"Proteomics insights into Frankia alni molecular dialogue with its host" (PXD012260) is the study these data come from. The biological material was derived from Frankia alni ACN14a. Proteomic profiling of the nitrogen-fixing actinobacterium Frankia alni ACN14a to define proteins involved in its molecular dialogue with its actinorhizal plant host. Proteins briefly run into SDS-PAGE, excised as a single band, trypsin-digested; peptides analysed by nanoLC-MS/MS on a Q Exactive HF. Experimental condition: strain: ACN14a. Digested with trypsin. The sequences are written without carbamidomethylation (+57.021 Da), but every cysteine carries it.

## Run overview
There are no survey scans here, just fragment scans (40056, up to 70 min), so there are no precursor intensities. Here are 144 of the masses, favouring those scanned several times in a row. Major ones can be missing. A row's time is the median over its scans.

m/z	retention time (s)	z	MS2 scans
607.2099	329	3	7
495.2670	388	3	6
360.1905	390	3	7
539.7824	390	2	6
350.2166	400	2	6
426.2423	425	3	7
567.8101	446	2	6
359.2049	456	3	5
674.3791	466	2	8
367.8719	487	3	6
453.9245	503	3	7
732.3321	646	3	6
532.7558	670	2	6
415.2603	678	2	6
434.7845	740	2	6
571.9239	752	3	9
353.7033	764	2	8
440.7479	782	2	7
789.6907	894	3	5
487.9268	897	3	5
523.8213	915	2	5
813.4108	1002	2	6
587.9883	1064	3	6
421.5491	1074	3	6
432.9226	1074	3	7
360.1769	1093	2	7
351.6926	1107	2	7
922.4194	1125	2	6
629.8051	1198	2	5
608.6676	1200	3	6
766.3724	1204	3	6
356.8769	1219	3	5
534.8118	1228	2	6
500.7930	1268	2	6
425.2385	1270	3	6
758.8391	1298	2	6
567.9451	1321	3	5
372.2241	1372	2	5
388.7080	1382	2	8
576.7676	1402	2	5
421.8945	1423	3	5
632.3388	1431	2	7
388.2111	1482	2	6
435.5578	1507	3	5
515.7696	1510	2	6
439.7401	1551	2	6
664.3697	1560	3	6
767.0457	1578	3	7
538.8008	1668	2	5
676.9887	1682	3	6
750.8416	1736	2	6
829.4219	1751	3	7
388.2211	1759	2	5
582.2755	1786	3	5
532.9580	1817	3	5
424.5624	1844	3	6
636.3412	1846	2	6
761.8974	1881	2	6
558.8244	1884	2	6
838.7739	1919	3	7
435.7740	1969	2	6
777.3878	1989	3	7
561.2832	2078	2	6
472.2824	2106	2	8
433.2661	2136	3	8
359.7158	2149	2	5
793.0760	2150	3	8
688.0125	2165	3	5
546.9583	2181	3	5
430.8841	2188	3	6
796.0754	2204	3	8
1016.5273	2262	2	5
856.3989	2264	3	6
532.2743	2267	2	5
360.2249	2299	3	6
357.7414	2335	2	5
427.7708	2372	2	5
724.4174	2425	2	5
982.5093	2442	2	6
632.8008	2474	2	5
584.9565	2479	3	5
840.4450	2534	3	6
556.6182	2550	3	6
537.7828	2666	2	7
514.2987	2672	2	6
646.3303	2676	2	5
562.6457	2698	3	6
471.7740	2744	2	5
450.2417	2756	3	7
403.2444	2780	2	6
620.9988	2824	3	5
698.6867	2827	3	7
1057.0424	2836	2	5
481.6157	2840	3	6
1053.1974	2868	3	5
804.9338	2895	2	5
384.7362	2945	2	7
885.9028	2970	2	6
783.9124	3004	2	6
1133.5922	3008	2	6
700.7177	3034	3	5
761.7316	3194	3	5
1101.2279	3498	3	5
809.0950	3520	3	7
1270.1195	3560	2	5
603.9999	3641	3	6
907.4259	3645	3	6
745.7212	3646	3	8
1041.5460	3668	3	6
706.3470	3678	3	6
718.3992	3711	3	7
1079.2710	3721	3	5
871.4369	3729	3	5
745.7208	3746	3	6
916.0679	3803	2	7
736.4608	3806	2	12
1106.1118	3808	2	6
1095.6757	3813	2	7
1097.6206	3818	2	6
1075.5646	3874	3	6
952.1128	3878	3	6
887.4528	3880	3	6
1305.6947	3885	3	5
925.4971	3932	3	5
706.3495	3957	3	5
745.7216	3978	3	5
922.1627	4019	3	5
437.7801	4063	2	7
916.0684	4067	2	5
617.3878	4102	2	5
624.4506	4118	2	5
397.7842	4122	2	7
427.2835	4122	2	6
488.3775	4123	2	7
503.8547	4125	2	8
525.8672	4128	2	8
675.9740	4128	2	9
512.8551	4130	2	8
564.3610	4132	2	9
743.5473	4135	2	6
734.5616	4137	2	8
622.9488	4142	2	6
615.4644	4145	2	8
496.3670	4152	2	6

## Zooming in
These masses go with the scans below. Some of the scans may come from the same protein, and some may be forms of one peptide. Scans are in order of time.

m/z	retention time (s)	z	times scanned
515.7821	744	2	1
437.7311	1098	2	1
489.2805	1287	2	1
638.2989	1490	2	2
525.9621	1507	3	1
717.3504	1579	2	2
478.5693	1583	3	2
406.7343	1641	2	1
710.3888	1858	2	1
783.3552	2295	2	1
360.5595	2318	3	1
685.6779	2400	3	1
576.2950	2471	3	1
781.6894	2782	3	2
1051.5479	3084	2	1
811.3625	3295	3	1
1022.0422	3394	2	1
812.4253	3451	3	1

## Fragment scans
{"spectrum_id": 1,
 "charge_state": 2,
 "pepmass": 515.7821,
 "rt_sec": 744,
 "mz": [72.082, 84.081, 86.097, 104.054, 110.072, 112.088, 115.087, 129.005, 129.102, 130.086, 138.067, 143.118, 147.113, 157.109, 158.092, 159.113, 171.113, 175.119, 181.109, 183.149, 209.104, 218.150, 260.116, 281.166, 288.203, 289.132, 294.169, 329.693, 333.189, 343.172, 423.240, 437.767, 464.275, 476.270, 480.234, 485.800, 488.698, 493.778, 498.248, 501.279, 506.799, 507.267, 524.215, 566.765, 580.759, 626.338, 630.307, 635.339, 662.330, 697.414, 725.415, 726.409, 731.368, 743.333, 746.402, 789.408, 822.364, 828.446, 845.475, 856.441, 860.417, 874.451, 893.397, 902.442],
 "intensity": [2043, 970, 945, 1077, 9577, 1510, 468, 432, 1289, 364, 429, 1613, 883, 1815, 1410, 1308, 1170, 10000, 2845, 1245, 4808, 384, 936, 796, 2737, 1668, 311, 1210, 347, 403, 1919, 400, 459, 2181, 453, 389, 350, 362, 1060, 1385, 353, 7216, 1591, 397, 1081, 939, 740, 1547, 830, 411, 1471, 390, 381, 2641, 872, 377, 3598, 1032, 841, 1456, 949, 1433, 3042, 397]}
ID: RQVGGAGVMR, firm
Source protein: DNA-binding protein (FRAAL5502, Q0REH5)
Peak annotations: imm(V) (72.082) | imm(M) (104.054) | imm(R-NH3) (112.088) | y1-H2O (157.109) | y1-NH3 (158.092) | y1 (175.119) | y2-NH3 (289.132) | b4-H2O (423.240) | p-NH3(2+) (507.267) | b7 (626.338) | y7-NH3 (630.307) | a8 (697.414) | b8 (725.415) | y8 (746.402) | b9 (856.441) | y9 (874.451)

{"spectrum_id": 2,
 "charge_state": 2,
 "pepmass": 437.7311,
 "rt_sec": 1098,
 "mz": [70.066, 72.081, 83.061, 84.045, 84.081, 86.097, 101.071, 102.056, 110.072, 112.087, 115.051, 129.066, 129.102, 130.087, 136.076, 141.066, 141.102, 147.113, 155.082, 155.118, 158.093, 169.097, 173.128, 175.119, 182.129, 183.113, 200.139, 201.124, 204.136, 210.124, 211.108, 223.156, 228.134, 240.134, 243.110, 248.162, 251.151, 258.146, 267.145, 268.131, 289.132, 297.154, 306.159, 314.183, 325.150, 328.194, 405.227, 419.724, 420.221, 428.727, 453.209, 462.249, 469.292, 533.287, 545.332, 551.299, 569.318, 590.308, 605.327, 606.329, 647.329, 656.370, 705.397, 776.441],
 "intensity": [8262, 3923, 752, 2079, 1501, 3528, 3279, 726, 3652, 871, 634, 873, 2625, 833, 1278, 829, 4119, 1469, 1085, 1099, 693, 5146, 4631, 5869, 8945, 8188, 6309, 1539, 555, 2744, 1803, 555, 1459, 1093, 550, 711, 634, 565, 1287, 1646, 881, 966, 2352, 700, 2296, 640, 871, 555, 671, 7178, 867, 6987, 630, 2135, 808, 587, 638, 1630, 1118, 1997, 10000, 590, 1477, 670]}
ID: QVGGAGVMR, firm
Source protein: DNA-binding protein (FRAAL5502, Q0REH5)
Peak annotations: imm(V) (72.081) | imm(Q-NH3) (84.045) | a1 (101.071) | imm(R-NH3) (112.087) | int. GG (115.051) | int. GA (129.066) | y1-NH3 (158.093) | y1 (175.119) | a2 (200.139) | b2-H2O (210.124) | b2-NH3 (211.108) | b2 (228.134) | int. GGAG (243.110) | y5(2+) (267.145) | b3-NH3 (268.131) | y2-NH3 (289.132) | y2 (306.159) | b4-NH3 (325.150) | y3 (405.227) | p-H2O(2+) (428.727) | b6-NH3 (453.209) | y4 (462.249) | y5 (533.287) | y6 (590.308) | y7 (647.329)

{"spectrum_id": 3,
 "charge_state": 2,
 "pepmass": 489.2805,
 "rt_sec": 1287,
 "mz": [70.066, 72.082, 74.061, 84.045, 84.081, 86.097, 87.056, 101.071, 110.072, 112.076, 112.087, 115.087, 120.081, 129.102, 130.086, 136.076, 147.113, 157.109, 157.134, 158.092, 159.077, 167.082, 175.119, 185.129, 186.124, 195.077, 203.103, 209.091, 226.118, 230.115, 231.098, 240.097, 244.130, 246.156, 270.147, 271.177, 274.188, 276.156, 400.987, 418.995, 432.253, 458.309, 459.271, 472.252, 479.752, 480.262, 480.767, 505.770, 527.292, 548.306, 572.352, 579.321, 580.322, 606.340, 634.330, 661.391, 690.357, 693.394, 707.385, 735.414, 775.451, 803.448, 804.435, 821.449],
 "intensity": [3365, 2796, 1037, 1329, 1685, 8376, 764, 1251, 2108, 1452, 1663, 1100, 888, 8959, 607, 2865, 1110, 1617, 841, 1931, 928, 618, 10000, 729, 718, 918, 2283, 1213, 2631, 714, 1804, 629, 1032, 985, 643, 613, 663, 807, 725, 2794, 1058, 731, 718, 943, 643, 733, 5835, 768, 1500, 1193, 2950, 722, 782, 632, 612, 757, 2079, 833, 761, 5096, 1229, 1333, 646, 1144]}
ID: RQLEYLR, firm
Source protein: DNA-binding protein (FRAAL5502, Q0REH5)
Peak annotations: imm(E-H2O) (84.045) | imm(L/I) (86.097) | imm(Q) (101.071) | imm(R-NH3) (112.087) | imm(Y) (136.076) | y1-H2O (157.109) | y1-NH3 (158.092) | y1 (175.119) | y2-NH3 (271.177) | p-NH3(2+) (480.767) | b4 (527.292) | b5 (690.357) | y5 (693.394) | a6 (775.451) | b6 (803.448) | y6-NH3 (804.435) | y6 (821.449)

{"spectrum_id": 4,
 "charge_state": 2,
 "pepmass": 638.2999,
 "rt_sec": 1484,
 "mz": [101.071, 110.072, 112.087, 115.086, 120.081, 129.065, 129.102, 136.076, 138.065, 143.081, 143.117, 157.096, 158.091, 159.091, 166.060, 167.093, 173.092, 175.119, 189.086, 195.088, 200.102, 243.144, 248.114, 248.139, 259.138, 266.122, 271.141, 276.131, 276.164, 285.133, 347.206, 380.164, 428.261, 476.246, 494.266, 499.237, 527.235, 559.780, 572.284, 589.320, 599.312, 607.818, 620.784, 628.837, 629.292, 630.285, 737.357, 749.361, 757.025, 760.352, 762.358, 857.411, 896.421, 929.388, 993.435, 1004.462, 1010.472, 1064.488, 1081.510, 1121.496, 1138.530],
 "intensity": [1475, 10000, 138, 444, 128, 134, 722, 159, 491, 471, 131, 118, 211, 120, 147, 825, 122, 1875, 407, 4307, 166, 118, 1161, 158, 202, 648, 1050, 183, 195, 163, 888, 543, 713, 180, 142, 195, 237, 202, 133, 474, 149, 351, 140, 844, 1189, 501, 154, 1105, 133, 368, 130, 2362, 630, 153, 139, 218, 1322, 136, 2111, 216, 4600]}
ID: HGANFCIEATR, firm
Source protein: Lipid transfer protein (FRAAL0409, Q0RTL4)
Peak annotations: int. GA-CO (101.071) | imm(H) (110.072) | imm(R-NH3) (112.087) | imm(F) (120.081) | int. GA (129.065) | y1-NH3 (158.091) | a2 (167.093) | int. AT (173.092) | y1 (175.119) | b2 (195.088) | b3-H2O (248.114) | y2-NH3 (259.138) | b3 (266.122) | y2 (276.164) | y3 (347.206) | b4 (380.164) | y4 (476.246) | a5 (499.237) | b5 (527.235) | p-H2O(2+) (629.292) | y6 (749.361) | y7 (896.421) | b8 (929.388) | y8-NH3 (993.435) | y8 (1010.472) | y9-NH3 (1064.488) | y9 (1081.510) | y10-NH3 (1121.496) | y10 (1138.530)

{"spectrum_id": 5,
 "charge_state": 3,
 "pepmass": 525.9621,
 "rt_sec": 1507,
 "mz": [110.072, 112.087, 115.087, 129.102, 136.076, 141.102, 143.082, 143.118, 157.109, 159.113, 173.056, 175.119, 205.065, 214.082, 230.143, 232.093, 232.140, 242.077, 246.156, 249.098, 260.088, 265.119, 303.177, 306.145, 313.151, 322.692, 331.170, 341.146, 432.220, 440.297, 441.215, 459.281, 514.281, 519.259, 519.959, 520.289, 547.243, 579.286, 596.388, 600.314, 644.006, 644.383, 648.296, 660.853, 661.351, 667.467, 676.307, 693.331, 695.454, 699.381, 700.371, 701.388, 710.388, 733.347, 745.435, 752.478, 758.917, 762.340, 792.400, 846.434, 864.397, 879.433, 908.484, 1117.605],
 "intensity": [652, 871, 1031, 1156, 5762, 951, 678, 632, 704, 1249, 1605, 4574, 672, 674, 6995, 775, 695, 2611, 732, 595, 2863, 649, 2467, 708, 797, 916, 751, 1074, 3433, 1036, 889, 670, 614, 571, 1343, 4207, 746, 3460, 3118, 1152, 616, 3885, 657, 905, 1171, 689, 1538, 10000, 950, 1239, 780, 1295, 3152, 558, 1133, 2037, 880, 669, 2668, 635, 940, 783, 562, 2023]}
ID: RVAIVGVGYSDAGRR, firm
Source protein: Lipid transfer protein (FRAAL0409, Q0RTL4)
Peak annotations: imm(R-NH3) (112.087) | imm(Y) (136.076) | y1-H2O (157.109) | y1 (175.119) | y4(2+) (230.143) | y6(2+) (331.170) | b4 (440.297) | y8(2+) (441.215) | y4 (459.281) | y10(2+) (519.259) | p-H2O(3+) (519.959) | p-NH3(3+) (520.289) | b6 (596.388) | y13(2+) (660.853) | y13(2+) isotope (661.351) | b7 (695.454) | b14(2+) (701.388) | y14(2+) (710.388) | b8 (752.478) | y8-NH3 (864.397) | b11 (1117.605)
Further peaks fit a co-eluting peptide: DGSVNFEQR/2 at m/z 526.24, with b2 (173.056) | b3 (260.088) | y2 (303.177) | y3 (432.220) | y4 (579.286) | y5 (693.331) | y6 (792.400) | y7 (879.433)

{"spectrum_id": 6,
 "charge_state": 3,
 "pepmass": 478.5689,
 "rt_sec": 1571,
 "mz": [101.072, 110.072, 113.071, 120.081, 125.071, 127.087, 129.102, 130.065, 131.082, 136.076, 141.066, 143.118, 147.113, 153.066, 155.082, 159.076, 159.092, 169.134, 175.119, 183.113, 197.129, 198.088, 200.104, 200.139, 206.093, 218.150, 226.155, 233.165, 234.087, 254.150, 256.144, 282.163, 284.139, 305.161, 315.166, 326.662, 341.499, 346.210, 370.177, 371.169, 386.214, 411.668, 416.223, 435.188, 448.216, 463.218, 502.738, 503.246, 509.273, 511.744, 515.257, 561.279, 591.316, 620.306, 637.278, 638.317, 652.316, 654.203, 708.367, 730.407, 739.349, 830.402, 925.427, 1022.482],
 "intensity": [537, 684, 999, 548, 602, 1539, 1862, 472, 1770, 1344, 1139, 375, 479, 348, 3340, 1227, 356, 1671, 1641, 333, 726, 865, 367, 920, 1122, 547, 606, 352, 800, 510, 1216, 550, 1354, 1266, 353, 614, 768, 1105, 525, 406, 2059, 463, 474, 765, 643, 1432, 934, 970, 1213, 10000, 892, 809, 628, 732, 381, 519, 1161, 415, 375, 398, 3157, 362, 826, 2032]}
ID: GTGPVPWSHEPNR, firm
Source protein: DUF3151 domain-containing protein (FRAAL6659, Q0RBA4)
Peak annotations: imm(H) (110.072) | int. GP-CO (127.087) | a2 (131.082) | b2-H2O (141.066) | int. GP (155.082) | b2 (159.076) | imm(W) (159.092) | int. PV-CO (169.134) | y1 (175.119) | int. PV (197.129) | b3-H2O (198.088) | int. GPV (254.150) | int. PW-CO (256.144) | int. PW (284.139) | y5(2+) (326.662) | y6(2+) (370.177) | int. PWS (371.169) | y3 (386.214) | y7(2+) (463.218) | y8-H2O(2+) (502.738) | b6 (509.273) | y8(2+) (511.744) | y4 (515.257) | y9(2+) (561.279) | int. PWSHE (637.278) | y11(2+) (638.317) | y5 (652.316) | y6 (739.349) | y7 (925.427) | y8 (1022.482)

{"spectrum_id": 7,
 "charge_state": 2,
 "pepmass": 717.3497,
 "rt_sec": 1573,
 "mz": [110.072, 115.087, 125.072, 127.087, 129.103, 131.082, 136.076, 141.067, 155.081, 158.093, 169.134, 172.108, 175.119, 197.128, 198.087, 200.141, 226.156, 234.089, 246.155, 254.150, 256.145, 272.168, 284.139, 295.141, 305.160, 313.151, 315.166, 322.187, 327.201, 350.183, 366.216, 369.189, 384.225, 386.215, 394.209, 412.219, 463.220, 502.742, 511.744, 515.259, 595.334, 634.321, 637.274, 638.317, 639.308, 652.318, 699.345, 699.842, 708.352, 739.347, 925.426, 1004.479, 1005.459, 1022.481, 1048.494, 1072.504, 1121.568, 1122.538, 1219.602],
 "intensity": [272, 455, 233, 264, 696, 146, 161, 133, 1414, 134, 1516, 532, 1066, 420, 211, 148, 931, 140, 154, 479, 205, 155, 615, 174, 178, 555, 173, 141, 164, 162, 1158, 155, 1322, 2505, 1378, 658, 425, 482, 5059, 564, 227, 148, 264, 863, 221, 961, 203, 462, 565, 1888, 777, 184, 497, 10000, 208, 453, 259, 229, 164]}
Same neutral mass as scan 6, at another charge and at about the same time. Shared peaks include scan 6's y4, y5, y6, y7, y7(2+), y8, y8(2+) and y11(2+).
ID: GTGPVPWSHEPNR, firm
Source protein: DUF3151 domain-containing protein (FRAAL6659, Q0RBA4)
Peak annotations: imm(H) (110.072) | int. GP-CO (127.087) | a2 (131.082) | b2-H2O (141.067) | int. GP (155.081) | y1-NH3 (158.093) | int. PV-CO (169.134) | y1 (175.119) | int. PV (197.128) | b3-H2O (198.087) | int. GPV (254.150) | int. PW-CO (256.145) | int. PW (284.139) | b4-H2O (295.141) | b4 (313.151) | y3-NH3 (369.189) | a5 (384.225) | y3 (386.215) | b5-H2O (394.209) | b5 (412.219) | y7(2+) (463.220) | y8-H2O(2+) (502.742) | y8(2+) (511.744) | y4 (515.259) | int. PWSHE (637.274) | y11(2+) (638.317) | y5 (652.318) | p-H2O(2+) (708.352) | y6 (739.347) | y7 (925.426) | y8-H2O (1004.479) | y8-NH3 (1005.459) | y8 (1022.481) | b10 (1048.494)

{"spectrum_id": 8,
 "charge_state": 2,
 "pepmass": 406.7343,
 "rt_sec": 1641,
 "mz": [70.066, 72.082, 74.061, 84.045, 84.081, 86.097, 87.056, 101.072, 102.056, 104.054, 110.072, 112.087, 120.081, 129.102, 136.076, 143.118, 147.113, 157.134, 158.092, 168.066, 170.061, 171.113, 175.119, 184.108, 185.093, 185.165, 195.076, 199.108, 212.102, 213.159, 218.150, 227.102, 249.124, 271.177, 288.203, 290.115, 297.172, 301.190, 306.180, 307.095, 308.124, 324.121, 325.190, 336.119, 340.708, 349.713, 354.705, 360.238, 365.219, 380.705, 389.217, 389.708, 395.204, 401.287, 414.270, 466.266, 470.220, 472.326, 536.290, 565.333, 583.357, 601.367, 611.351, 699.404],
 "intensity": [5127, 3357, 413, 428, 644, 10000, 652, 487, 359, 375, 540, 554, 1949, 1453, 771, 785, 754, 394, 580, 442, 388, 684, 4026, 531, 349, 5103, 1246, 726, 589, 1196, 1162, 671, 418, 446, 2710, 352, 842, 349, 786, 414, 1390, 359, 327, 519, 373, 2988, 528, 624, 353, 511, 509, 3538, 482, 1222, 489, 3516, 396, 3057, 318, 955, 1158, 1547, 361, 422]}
ID: NPEALIR, firm
Source protein: Lipid transfer protein (FRAAL0409, Q0RTL4)
Peak annotations: imm(P) (70.066) | imm(E-H2O) (84.045) | imm(L/I) (86.097) | a1 (87.056) | imm(E) (102.056) | imm(R-NH3) (112.087) | y1-NH3 (158.092) | y1 (175.119) | a2 (184.108) | b2-NH3 (195.076) | int. PE-CO (199.108) | b2 (212.102) | int. PE (227.102) | y2-NH3 (271.177) | y2 (288.203) | y5(2+) (301.190) | b3-NH3 (324.121) | y6-H2O(2+) (340.708) | y6(2+) (349.713) | y3 (401.287) | y4 (472.326) | y5-H2O (583.357) | y5 (601.367)

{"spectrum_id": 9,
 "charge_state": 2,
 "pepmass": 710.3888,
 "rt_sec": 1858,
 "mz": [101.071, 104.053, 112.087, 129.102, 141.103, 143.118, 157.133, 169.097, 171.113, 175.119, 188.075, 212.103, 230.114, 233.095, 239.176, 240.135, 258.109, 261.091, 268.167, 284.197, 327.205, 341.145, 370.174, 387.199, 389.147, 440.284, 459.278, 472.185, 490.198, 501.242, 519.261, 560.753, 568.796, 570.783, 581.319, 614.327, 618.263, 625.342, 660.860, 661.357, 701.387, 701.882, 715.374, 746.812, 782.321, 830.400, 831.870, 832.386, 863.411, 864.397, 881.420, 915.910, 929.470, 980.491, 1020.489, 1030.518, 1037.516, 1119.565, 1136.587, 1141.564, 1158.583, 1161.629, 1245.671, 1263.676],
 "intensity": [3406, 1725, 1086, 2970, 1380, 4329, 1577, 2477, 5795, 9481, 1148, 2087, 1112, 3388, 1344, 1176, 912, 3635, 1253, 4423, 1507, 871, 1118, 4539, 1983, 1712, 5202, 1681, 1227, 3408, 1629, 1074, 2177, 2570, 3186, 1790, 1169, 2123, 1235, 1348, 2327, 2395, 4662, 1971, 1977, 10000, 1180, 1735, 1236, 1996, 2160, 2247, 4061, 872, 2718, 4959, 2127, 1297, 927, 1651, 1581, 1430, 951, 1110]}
Compared with scan 5, this peptide measures about 156.10 Da lighter. The peaks in common include that scan's y1, y4, y10(2+) and y13(2+). Shifted by that mass: that scan's b4 to 284.197 (b3 here), b6 to 440.284 (b5 here).
ID: VAIVGVGYSDAGRR, firm
Source protein: Lipid transfer protein (FRAAL0409, Q0RTL4)
Peak annotations: imm(R-NH3) (112.087) | a2 (143.118) | b2 (171.113) | y1 (175.119) | b3 (284.197) | b5 (440.284) | y4 (459.278) | y10(2+) (519.261) | y11(2+) (568.796) | b13-H2O(2+) (614.327) | y12(2+) (625.342) | y13(2+) (660.860) | y13(2+) isotope (661.357) | p-H2O(2+) (701.387) | p-NH3(2+) (701.882) | y8-H2O (863.411) | y8-NH3 (864.397) | y8 (881.420) | y9 (980.491) | y10-NH3 (1020.489) | y10 (1037.516) | y11-NH3 (1119.565) | y11 (1136.587) | b13 (1245.671)
Further peaks fit a co-eluting peptide: MEQTVDTLNPDR/2 at m/z 709.83, with b2 (261.091) | y3 (387.199) | b3 (389.147) | b4 (490.198) | y4 (501.242) | y6 (715.374) | y7 (830.400) | y8 (929.470) | y9 (1030.518) | y10 (1158.583)

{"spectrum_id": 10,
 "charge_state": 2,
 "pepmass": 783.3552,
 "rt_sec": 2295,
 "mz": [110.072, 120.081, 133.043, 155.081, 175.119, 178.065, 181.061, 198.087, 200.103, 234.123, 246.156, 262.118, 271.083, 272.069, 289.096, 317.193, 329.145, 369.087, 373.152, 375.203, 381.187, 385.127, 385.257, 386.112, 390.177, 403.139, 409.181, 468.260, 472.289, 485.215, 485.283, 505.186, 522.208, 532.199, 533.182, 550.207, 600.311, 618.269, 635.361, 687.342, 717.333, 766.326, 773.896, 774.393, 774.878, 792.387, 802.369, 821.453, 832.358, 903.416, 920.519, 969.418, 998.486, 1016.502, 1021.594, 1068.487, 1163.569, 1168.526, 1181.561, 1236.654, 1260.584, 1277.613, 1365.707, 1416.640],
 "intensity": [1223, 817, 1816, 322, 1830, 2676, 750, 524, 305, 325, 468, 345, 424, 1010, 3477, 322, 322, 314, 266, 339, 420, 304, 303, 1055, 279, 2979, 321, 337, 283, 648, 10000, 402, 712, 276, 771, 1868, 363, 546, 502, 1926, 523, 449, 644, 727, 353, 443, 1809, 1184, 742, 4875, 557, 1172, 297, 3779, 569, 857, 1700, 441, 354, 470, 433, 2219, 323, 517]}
ID: CQNFLTDSDPAAAR, firm
Source protein: DUF3151 domain-containing protein (FRAAL6659, Q0RBA4)
Peak annotations: imm(F) (120.081) | a1 (133.043) | y1 (175.119) | int. NF-CO (234.123) | y2 (246.156) | int. NF (262.118) | b2-H2O (271.083) | b2-NH3 (272.069) | b2 (289.096) | y3 (317.193) | int. NFL (375.203) | b3-H2O (385.127) | b3-NH3 (386.112) | int. QNF (390.177) | b3 (403.139) | y5-NH3 (468.260) | y5 (485.283) | b4-H2O (532.199) | b4-NH3 (533.182) | b4 (550.207) | y6 (600.311) | y7 (687.342) | y8 (802.369) | y9 (903.416) | y10-H2O (998.486) | y10 (1016.502) | y11 (1163.569) | y12-NH3 (1260.584) | y12 (1277.613)

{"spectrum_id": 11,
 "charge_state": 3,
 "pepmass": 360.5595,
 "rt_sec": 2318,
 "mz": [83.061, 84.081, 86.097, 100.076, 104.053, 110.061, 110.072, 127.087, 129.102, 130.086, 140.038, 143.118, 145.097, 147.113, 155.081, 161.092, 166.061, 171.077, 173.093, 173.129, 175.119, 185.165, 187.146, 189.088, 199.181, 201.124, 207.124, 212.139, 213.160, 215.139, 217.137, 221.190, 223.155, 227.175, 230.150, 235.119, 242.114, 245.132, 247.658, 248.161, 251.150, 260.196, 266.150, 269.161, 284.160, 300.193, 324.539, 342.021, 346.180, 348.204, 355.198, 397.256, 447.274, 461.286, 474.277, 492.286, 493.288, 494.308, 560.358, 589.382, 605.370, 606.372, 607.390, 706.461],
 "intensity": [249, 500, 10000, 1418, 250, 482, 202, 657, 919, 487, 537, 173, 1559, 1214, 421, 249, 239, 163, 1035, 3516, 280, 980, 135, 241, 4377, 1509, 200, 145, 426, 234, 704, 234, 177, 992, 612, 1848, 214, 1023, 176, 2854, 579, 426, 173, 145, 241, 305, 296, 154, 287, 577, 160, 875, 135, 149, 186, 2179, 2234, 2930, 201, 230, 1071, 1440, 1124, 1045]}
ID: unassigned

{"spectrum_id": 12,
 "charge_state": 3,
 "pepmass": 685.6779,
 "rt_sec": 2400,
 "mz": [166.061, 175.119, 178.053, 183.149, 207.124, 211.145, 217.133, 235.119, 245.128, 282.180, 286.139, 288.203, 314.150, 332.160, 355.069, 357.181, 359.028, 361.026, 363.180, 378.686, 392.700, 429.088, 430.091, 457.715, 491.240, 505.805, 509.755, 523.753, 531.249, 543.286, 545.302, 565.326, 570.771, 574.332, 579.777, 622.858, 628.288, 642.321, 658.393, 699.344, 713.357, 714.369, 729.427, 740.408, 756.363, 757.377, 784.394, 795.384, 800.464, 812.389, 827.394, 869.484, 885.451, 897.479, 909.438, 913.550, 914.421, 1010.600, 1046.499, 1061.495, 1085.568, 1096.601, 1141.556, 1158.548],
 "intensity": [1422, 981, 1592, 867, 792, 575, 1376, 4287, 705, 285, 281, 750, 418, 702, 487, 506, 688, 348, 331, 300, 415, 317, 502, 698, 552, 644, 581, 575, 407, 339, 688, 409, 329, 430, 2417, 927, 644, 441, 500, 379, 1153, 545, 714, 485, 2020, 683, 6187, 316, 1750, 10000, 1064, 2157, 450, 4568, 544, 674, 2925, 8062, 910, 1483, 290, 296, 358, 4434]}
ID: DGRAEIAAIPFSAGAHQGMR, firm
Source protein: DNA-binding protein (FRAAL5502, Q0REH5)
Peak annotations: y1 (175.119) | int. AIP (282.180) | int. PFS-H2O (314.150) | int. PFS (332.160) | b7(2+) (357.181) | y3 (363.180) | y7(2+) (378.686) | b8(2+) (392.700) | y9(2+) (457.715) | y4 (491.240) | y10(2+) (531.249) | y11-H2O(2+) (570.771) | y11(2+) (579.777) | b6 (642.321) | b7 (713.357) | b15(2+) (714.369) | y7 (756.363) | b8 (784.394) | y8 (827.394) | a9 (869.484) | b9 (897.479) | y9 (914.421) | y10 (1061.495) | y11 (1158.548)

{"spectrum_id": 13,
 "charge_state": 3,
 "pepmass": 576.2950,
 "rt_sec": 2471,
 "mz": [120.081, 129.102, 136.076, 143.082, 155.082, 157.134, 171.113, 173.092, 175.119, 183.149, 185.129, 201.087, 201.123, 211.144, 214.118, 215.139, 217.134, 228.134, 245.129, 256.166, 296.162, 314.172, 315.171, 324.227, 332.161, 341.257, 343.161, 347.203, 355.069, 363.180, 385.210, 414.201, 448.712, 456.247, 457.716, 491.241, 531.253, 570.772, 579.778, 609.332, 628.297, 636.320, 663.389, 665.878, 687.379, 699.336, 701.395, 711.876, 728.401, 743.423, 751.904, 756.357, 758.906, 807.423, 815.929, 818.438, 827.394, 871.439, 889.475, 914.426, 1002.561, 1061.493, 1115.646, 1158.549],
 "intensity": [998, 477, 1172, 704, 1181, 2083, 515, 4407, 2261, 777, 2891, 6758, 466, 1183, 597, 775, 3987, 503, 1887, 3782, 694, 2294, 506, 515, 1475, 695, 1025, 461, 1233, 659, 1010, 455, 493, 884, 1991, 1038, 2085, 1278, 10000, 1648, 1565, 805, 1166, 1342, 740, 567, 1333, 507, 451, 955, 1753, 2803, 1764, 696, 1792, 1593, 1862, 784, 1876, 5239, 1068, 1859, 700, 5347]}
Relative to scan 12, the neutral mass is about 328.15 Da lighter. Recurring here: scan 12's y7, y8, y9, y9(2+), y10, y10(2+), y11 and y11(2+). Shifted by that mass: scan 12's b6 to 314.172 (b3 here), b7 to 385.210 (b4 here), b8 to 456.247 (b5 here).
ID: AEIAAIPFSAGAHQGMR, firm
Source protein: DNA-binding protein (FRAAL5502, Q0REH5)
Peak annotations: imm(F) (120.081) | int. AA (143.082) | int. IA-CO (157.134) | a2 (173.092) | y1 (175.119) | int. IP-CO (183.149) | int. IA (185.129) | b2 (201.087) | int. IP (211.144) | int. PF-CO (217.134) | int. PF (245.129) | int. IAA (256.166) | b3-H2O (296.162) | b3 (314.172) | int. PFS (332.161) | y3 (363.180) | b4 (385.210) | y8(2+) (414.201) | y9-H2O(2+) (448.712) | b5 (456.247) | y9(2+) (457.716) | y4 (491.241) | y10(2+) (531.253) | y11-H2O(2+) (570.772) | y11(2+) (579.778) | y5 (628.297) | y12(2+) (636.320) | y6 (699.336) | y7 (756.357) | y8 (827.394) | y9 (914.426) | y10 (1061.493) | y11 (1158.549)

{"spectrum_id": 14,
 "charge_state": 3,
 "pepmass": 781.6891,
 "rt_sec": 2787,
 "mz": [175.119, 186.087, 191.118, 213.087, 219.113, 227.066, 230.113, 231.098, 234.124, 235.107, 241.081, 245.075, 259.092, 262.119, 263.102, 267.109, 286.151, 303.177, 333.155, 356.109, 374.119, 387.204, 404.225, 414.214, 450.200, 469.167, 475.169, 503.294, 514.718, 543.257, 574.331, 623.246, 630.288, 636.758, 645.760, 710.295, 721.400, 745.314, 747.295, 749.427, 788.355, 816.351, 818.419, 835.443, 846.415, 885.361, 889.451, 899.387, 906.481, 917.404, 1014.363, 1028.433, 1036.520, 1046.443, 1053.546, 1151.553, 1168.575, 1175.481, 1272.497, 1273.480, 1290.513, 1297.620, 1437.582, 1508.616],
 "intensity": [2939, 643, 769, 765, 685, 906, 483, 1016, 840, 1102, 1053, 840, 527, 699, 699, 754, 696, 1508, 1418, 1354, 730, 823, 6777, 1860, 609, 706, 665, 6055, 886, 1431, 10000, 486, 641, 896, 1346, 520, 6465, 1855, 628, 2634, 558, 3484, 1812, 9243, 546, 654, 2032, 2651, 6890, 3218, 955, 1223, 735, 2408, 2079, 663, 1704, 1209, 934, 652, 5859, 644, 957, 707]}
ID: YLHESDATEEDFANFAVTQR, firm
Source protein: Lipid transfer protein (FRAAL0409, Q0RTL4)
Peak annotations: y1 (175.119) | int. AN (186.087) | int. FA-CO (191.118) | int. TE-H2O (213.087) | int. FA (219.113) | int. ED-H2O (227.066) | int. TQ (230.113) | int. TE (231.098) | int. NF-CO (234.124) | int. DF-CO (235.107) | int. EE-H2O (241.081) | int. ED (245.075) | int. EE (259.092) | int. NF (262.119) | int. DF (263.102) | int. HE (267.109) | y2-NH3 (286.151) | y2 (303.177) | int. FAN (333.155) | int. EED-H2O (356.109) | int. EED (374.119) | y3 (404.225) | b3 (414.214) | b8-H2O(2+) (450.200) | int. HESD (469.167) | int. TEED (475.169) | y4 (503.294) | b9-H2O(2+) (514.718) | b4 (543.257) | y5 (574.331) | b5 (630.288) | b11-H2O(2+) (636.758) | b11(2+) (645.760) | b12-H2O(2+) (710.295) | y6 (721.400) | b6 (745.314) | a7 (788.355) | b7 (816.351) | y7-NH3 (818.419) | y7 (835.443) | b15(2+) (885.361) | y8-NH3 (889.451) | b8-H2O (899.387) | y8 (906.481) | b8 (917.404) | b9-H2O (1028.433) | y9-NH3 (1036.520) | b9 (1046.443) | y9 (1053.546) | y10-NH3 (1151.553) | y10 (1168.575) | b10 (1175.481) | b11-H2O (1272.497) | b11 (1290.513) | y11 (1297.620) | b12 (1437.582) | b13 (1508.616)

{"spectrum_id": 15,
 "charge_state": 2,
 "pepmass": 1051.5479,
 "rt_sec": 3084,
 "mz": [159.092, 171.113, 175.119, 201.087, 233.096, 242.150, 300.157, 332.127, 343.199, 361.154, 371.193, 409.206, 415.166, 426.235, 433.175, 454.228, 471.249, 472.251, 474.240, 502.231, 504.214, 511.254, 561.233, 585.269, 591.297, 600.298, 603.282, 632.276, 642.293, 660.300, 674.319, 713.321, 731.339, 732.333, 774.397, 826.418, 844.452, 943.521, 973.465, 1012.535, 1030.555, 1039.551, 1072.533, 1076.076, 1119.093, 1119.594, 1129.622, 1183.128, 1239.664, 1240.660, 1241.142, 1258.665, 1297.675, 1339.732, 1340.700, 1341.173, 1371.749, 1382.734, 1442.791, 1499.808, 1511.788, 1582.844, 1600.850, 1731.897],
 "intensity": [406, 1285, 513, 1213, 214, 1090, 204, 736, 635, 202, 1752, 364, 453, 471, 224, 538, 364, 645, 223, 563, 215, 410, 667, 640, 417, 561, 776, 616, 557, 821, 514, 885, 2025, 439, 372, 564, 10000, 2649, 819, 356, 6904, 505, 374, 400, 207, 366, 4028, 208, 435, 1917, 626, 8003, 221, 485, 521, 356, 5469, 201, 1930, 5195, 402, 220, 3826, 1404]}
ID: AVAEMTGAIEVSVPRPVSSTT, firm
Source protein: DNA-binding protein (FRAAL5502, Q0REH5)
Peak annotations: b2 (171.113) | int. AE (201.087) | int. MT (233.096) | b3 (242.150) | int. VAE (300.157) | int. AEM (332.127) | a4 (343.199) | int. MTGA (361.154) | b4 (371.193) | int. AEMT (433.175) | a5 (474.240) | b5 (502.231) | b6-H2O (585.269) | y6 (591.297) | b6 (603.282) | b7-H2O (642.293) | b7 (660.300) | b8 (731.339) | b9-H2O (826.418) | y8 (844.452) | y9 (943.521) | b10 (973.465) | y10-H2O (1012.535) | y10 (1030.555) | b11 (1072.533) | y11 (1129.622) | y12-H2O (1240.660) | y12 (1258.665) | y13 (1371.749) | y14 (1442.791) | y15 (1499.808) | b15 (1511.788) | y16-H2O (1582.844) | y16 (1600.850) | y17 (1731.897)

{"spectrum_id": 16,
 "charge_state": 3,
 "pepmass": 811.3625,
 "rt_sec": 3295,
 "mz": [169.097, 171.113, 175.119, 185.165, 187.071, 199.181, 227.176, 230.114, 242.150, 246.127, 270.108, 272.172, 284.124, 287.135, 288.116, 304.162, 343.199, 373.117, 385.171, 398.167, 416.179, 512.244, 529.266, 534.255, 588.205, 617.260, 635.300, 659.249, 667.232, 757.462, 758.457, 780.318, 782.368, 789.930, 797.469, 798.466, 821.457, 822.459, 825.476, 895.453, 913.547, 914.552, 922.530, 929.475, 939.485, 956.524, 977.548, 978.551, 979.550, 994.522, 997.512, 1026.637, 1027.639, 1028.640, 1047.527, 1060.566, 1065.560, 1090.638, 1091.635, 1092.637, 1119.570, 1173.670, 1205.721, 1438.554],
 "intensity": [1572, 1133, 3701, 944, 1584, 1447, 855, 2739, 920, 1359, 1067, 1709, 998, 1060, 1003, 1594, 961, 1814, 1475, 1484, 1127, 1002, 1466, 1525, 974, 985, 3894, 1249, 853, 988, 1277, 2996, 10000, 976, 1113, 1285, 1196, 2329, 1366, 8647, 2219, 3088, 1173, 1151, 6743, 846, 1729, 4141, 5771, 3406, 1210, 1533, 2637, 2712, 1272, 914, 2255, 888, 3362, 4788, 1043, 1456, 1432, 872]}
ID: LLDCDYPCDSGAAVIFTTEER, firm
Source protein: Lipid transfer protein (FRAAL0409, Q0RTL4)
Peak annotations: y1 (175.119) | a2 (199.181) | b2 (227.176) | int. AAV (242.150) | y2-NH3 (287.135) | y2 (304.162) | int. PCD (373.117) | y3-NH3 (416.179) | y4 (534.255) | int. PCDSGA (588.205) | b5 (617.260) | y5 (635.300) | b6 (780.318) | y6 (782.368) | y7 (895.453) | y8 (994.522) | y9 (1065.560) | y10-NH3 (1119.570) | b13 (1438.554)

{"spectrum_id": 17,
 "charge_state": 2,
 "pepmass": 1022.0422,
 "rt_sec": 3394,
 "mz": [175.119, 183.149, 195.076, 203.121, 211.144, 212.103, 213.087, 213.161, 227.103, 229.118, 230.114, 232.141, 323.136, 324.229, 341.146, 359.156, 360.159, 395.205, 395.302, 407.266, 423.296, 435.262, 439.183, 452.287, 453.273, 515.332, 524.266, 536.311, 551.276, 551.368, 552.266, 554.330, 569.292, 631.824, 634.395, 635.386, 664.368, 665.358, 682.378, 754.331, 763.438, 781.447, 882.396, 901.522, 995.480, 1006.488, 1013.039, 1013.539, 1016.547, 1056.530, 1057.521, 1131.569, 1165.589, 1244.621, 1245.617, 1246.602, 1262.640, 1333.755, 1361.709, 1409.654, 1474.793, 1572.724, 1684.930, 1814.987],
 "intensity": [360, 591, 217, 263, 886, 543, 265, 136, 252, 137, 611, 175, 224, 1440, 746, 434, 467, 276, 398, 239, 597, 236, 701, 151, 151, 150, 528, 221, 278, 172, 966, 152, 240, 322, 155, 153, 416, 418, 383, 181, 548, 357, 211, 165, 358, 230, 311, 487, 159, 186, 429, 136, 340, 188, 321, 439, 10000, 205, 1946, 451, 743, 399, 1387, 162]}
ID: QTEPLLVPGLLQTEEYGR, firm
Source protein: DNA-binding protein (FRAAL5502, Q0REH5)
Peak annotations: y1 (175.119) | int. PL-CO (183.149) | int. PL (211.144) | b2-H2O (212.103) | b2-NH3 (213.087) | int. LV (213.161) | int. EP (227.103) | b2 (230.114) | y2 (232.141) | int. PLL (324.229) | b3-H2O (341.146) | b3 (359.156) | y3 (395.205) | int. PLLV (423.296) | b4-NH3 (439.183) | int. EPLL (453.273) | b5-NH3 (552.266) | b5 (569.292) | y11(2+) (631.824) | b6-H2O (664.368) | b6-NH3 (665.358) | b6 (682.378) | y6 (754.331) | b7-H2O (763.438) | b7 (781.447) | y7 (882.396) | y8 (995.480) | p-H2O(2+) (1013.039) | p-NH3(2+) (1013.539) | y10 (1165.589) | y11-H2O (1244.621) | y11-NH3 (1245.617) | y11 (1262.640) | y12 (1361.709) | y13 (1474.793) | y15 (1684.930)

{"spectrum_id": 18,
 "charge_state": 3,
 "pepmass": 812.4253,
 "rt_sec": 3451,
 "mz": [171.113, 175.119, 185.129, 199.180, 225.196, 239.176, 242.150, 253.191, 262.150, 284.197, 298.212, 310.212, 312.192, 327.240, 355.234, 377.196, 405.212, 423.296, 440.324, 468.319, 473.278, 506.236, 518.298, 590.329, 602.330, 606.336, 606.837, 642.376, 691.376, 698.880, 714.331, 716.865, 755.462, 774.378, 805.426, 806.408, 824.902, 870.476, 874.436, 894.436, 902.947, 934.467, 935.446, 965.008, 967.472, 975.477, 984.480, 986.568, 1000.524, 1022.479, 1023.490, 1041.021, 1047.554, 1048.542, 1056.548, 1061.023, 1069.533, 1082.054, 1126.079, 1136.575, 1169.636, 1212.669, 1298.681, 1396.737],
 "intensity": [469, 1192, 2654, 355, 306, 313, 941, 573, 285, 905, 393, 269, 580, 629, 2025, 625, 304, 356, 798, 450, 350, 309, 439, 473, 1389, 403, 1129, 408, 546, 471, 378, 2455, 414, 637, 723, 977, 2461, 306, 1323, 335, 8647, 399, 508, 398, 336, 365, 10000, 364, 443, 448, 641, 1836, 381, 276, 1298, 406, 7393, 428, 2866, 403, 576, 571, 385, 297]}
ID: ALLGLYGVTDNDRIESLVEMAR, firm
Source protein: DNA-binding protein (FRAAL5502, Q0REH5)
Peak annotations: int. LG (171.113) | y1 (175.119) | b2 (185.129) | int. LLG (284.197) | b3 (298.212) | a4 (327.240) | b4 (355.234) | y3 (377.196) | a5 (440.324) | b5 (468.319) | y4 (506.236) | y10(2+) (602.330) | y12(2+) (716.865) | y13(2+) (774.378) | y7 (805.426) | y14(2+) (824.902) | y15(2+) (874.436) | y16-NH3(2+) (894.436) | y16(2+) (902.947) | y8 (934.467) | y17-H2O(2+) (975.477) | y17(2+) (984.480) | y18(2+) (1041.021) | y9 (1047.554) | y19-NH3(2+) (1061.023) | y19(2+) (1069.533) | y20(2+) (1126.079)

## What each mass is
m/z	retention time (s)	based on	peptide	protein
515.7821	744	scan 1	RQVGGAGVMR	DNA-binding protein (Q0REH5)
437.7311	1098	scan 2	QVGGAGVMR	DNA-binding protein (Q0REH5)
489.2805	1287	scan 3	RQLEYLR	DNA-binding protein (Q0REH5)
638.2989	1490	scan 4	HGANFCIEATR	Lipid transfer protein (Q0RTL4)
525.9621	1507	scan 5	RVAIVGVGYSDAGRR	Lipid transfer protein (Q0RTL4)
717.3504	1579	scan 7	GTGPVPWSHEPNR	DUF3151 domain-containing protein (Q0RBA4)
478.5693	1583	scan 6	GTGPVPWSHEPNR	DUF3151 domain-containing protein (Q0RBA4)
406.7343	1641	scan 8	NPEALIR	Lipid transfer protein (Q0RTL4)
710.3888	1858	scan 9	VAIVGVGYSDAGRR	Lipid transfer protein (Q0RTL4)
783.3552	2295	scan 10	CQNFLTDSDPAAAR	DUF3151 domain-containing protein (Q0RBA4)
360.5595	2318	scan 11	unknown	-
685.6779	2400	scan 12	DGRAEIAAIPFSAGAHQGMR	DNA-binding protein (Q0REH5)
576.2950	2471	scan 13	AEIAAIPFSAGAHQGMR	DNA-binding protein (Q0REH5)
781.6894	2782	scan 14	YLHESDATEEDFANFAVTQR	Lipid transfer protein (Q0RTL4)
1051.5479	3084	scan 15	AVAEMTGAIEVSVPRPVSSTT	DNA-binding protein (Q0REH5)
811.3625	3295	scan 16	LLDCDYPCDSGAAVIFTTEER	Lipid transfer protein (Q0RTL4)
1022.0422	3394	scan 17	QTEPLLVPGLLQTEEYGR	DNA-binding protein (Q0REH5)
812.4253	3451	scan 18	ALLGLYGVTDNDRIESLVEMAR	DNA-binding protein (Q0REH5)

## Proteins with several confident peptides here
- Scans 1, 2, 3, 12, 13, 15, 17 and 18: 8 peptides of DNA-binding protein (FRAAL5502, Q0REH5). These scans cover residues 34-55, 88-105, 154-170, 175-194 and 256-276 of its 276 residues.
- Scans 4, 5, 8, 9, 14 and 16: 6 peptides of Lipid transfer protein (FRAAL0409, Q0RTL4). These scans cover residues 5-19, 147-166, 172-178, 198-218 and 329-339 of its 375 residues.
- Scans 6, 7 and 10: 2 peptides of DUF3151 domain-containing protein (FRAAL6659, Q0RBA4). These scans cover residues 94-106 and 131-144 of its 151 residues.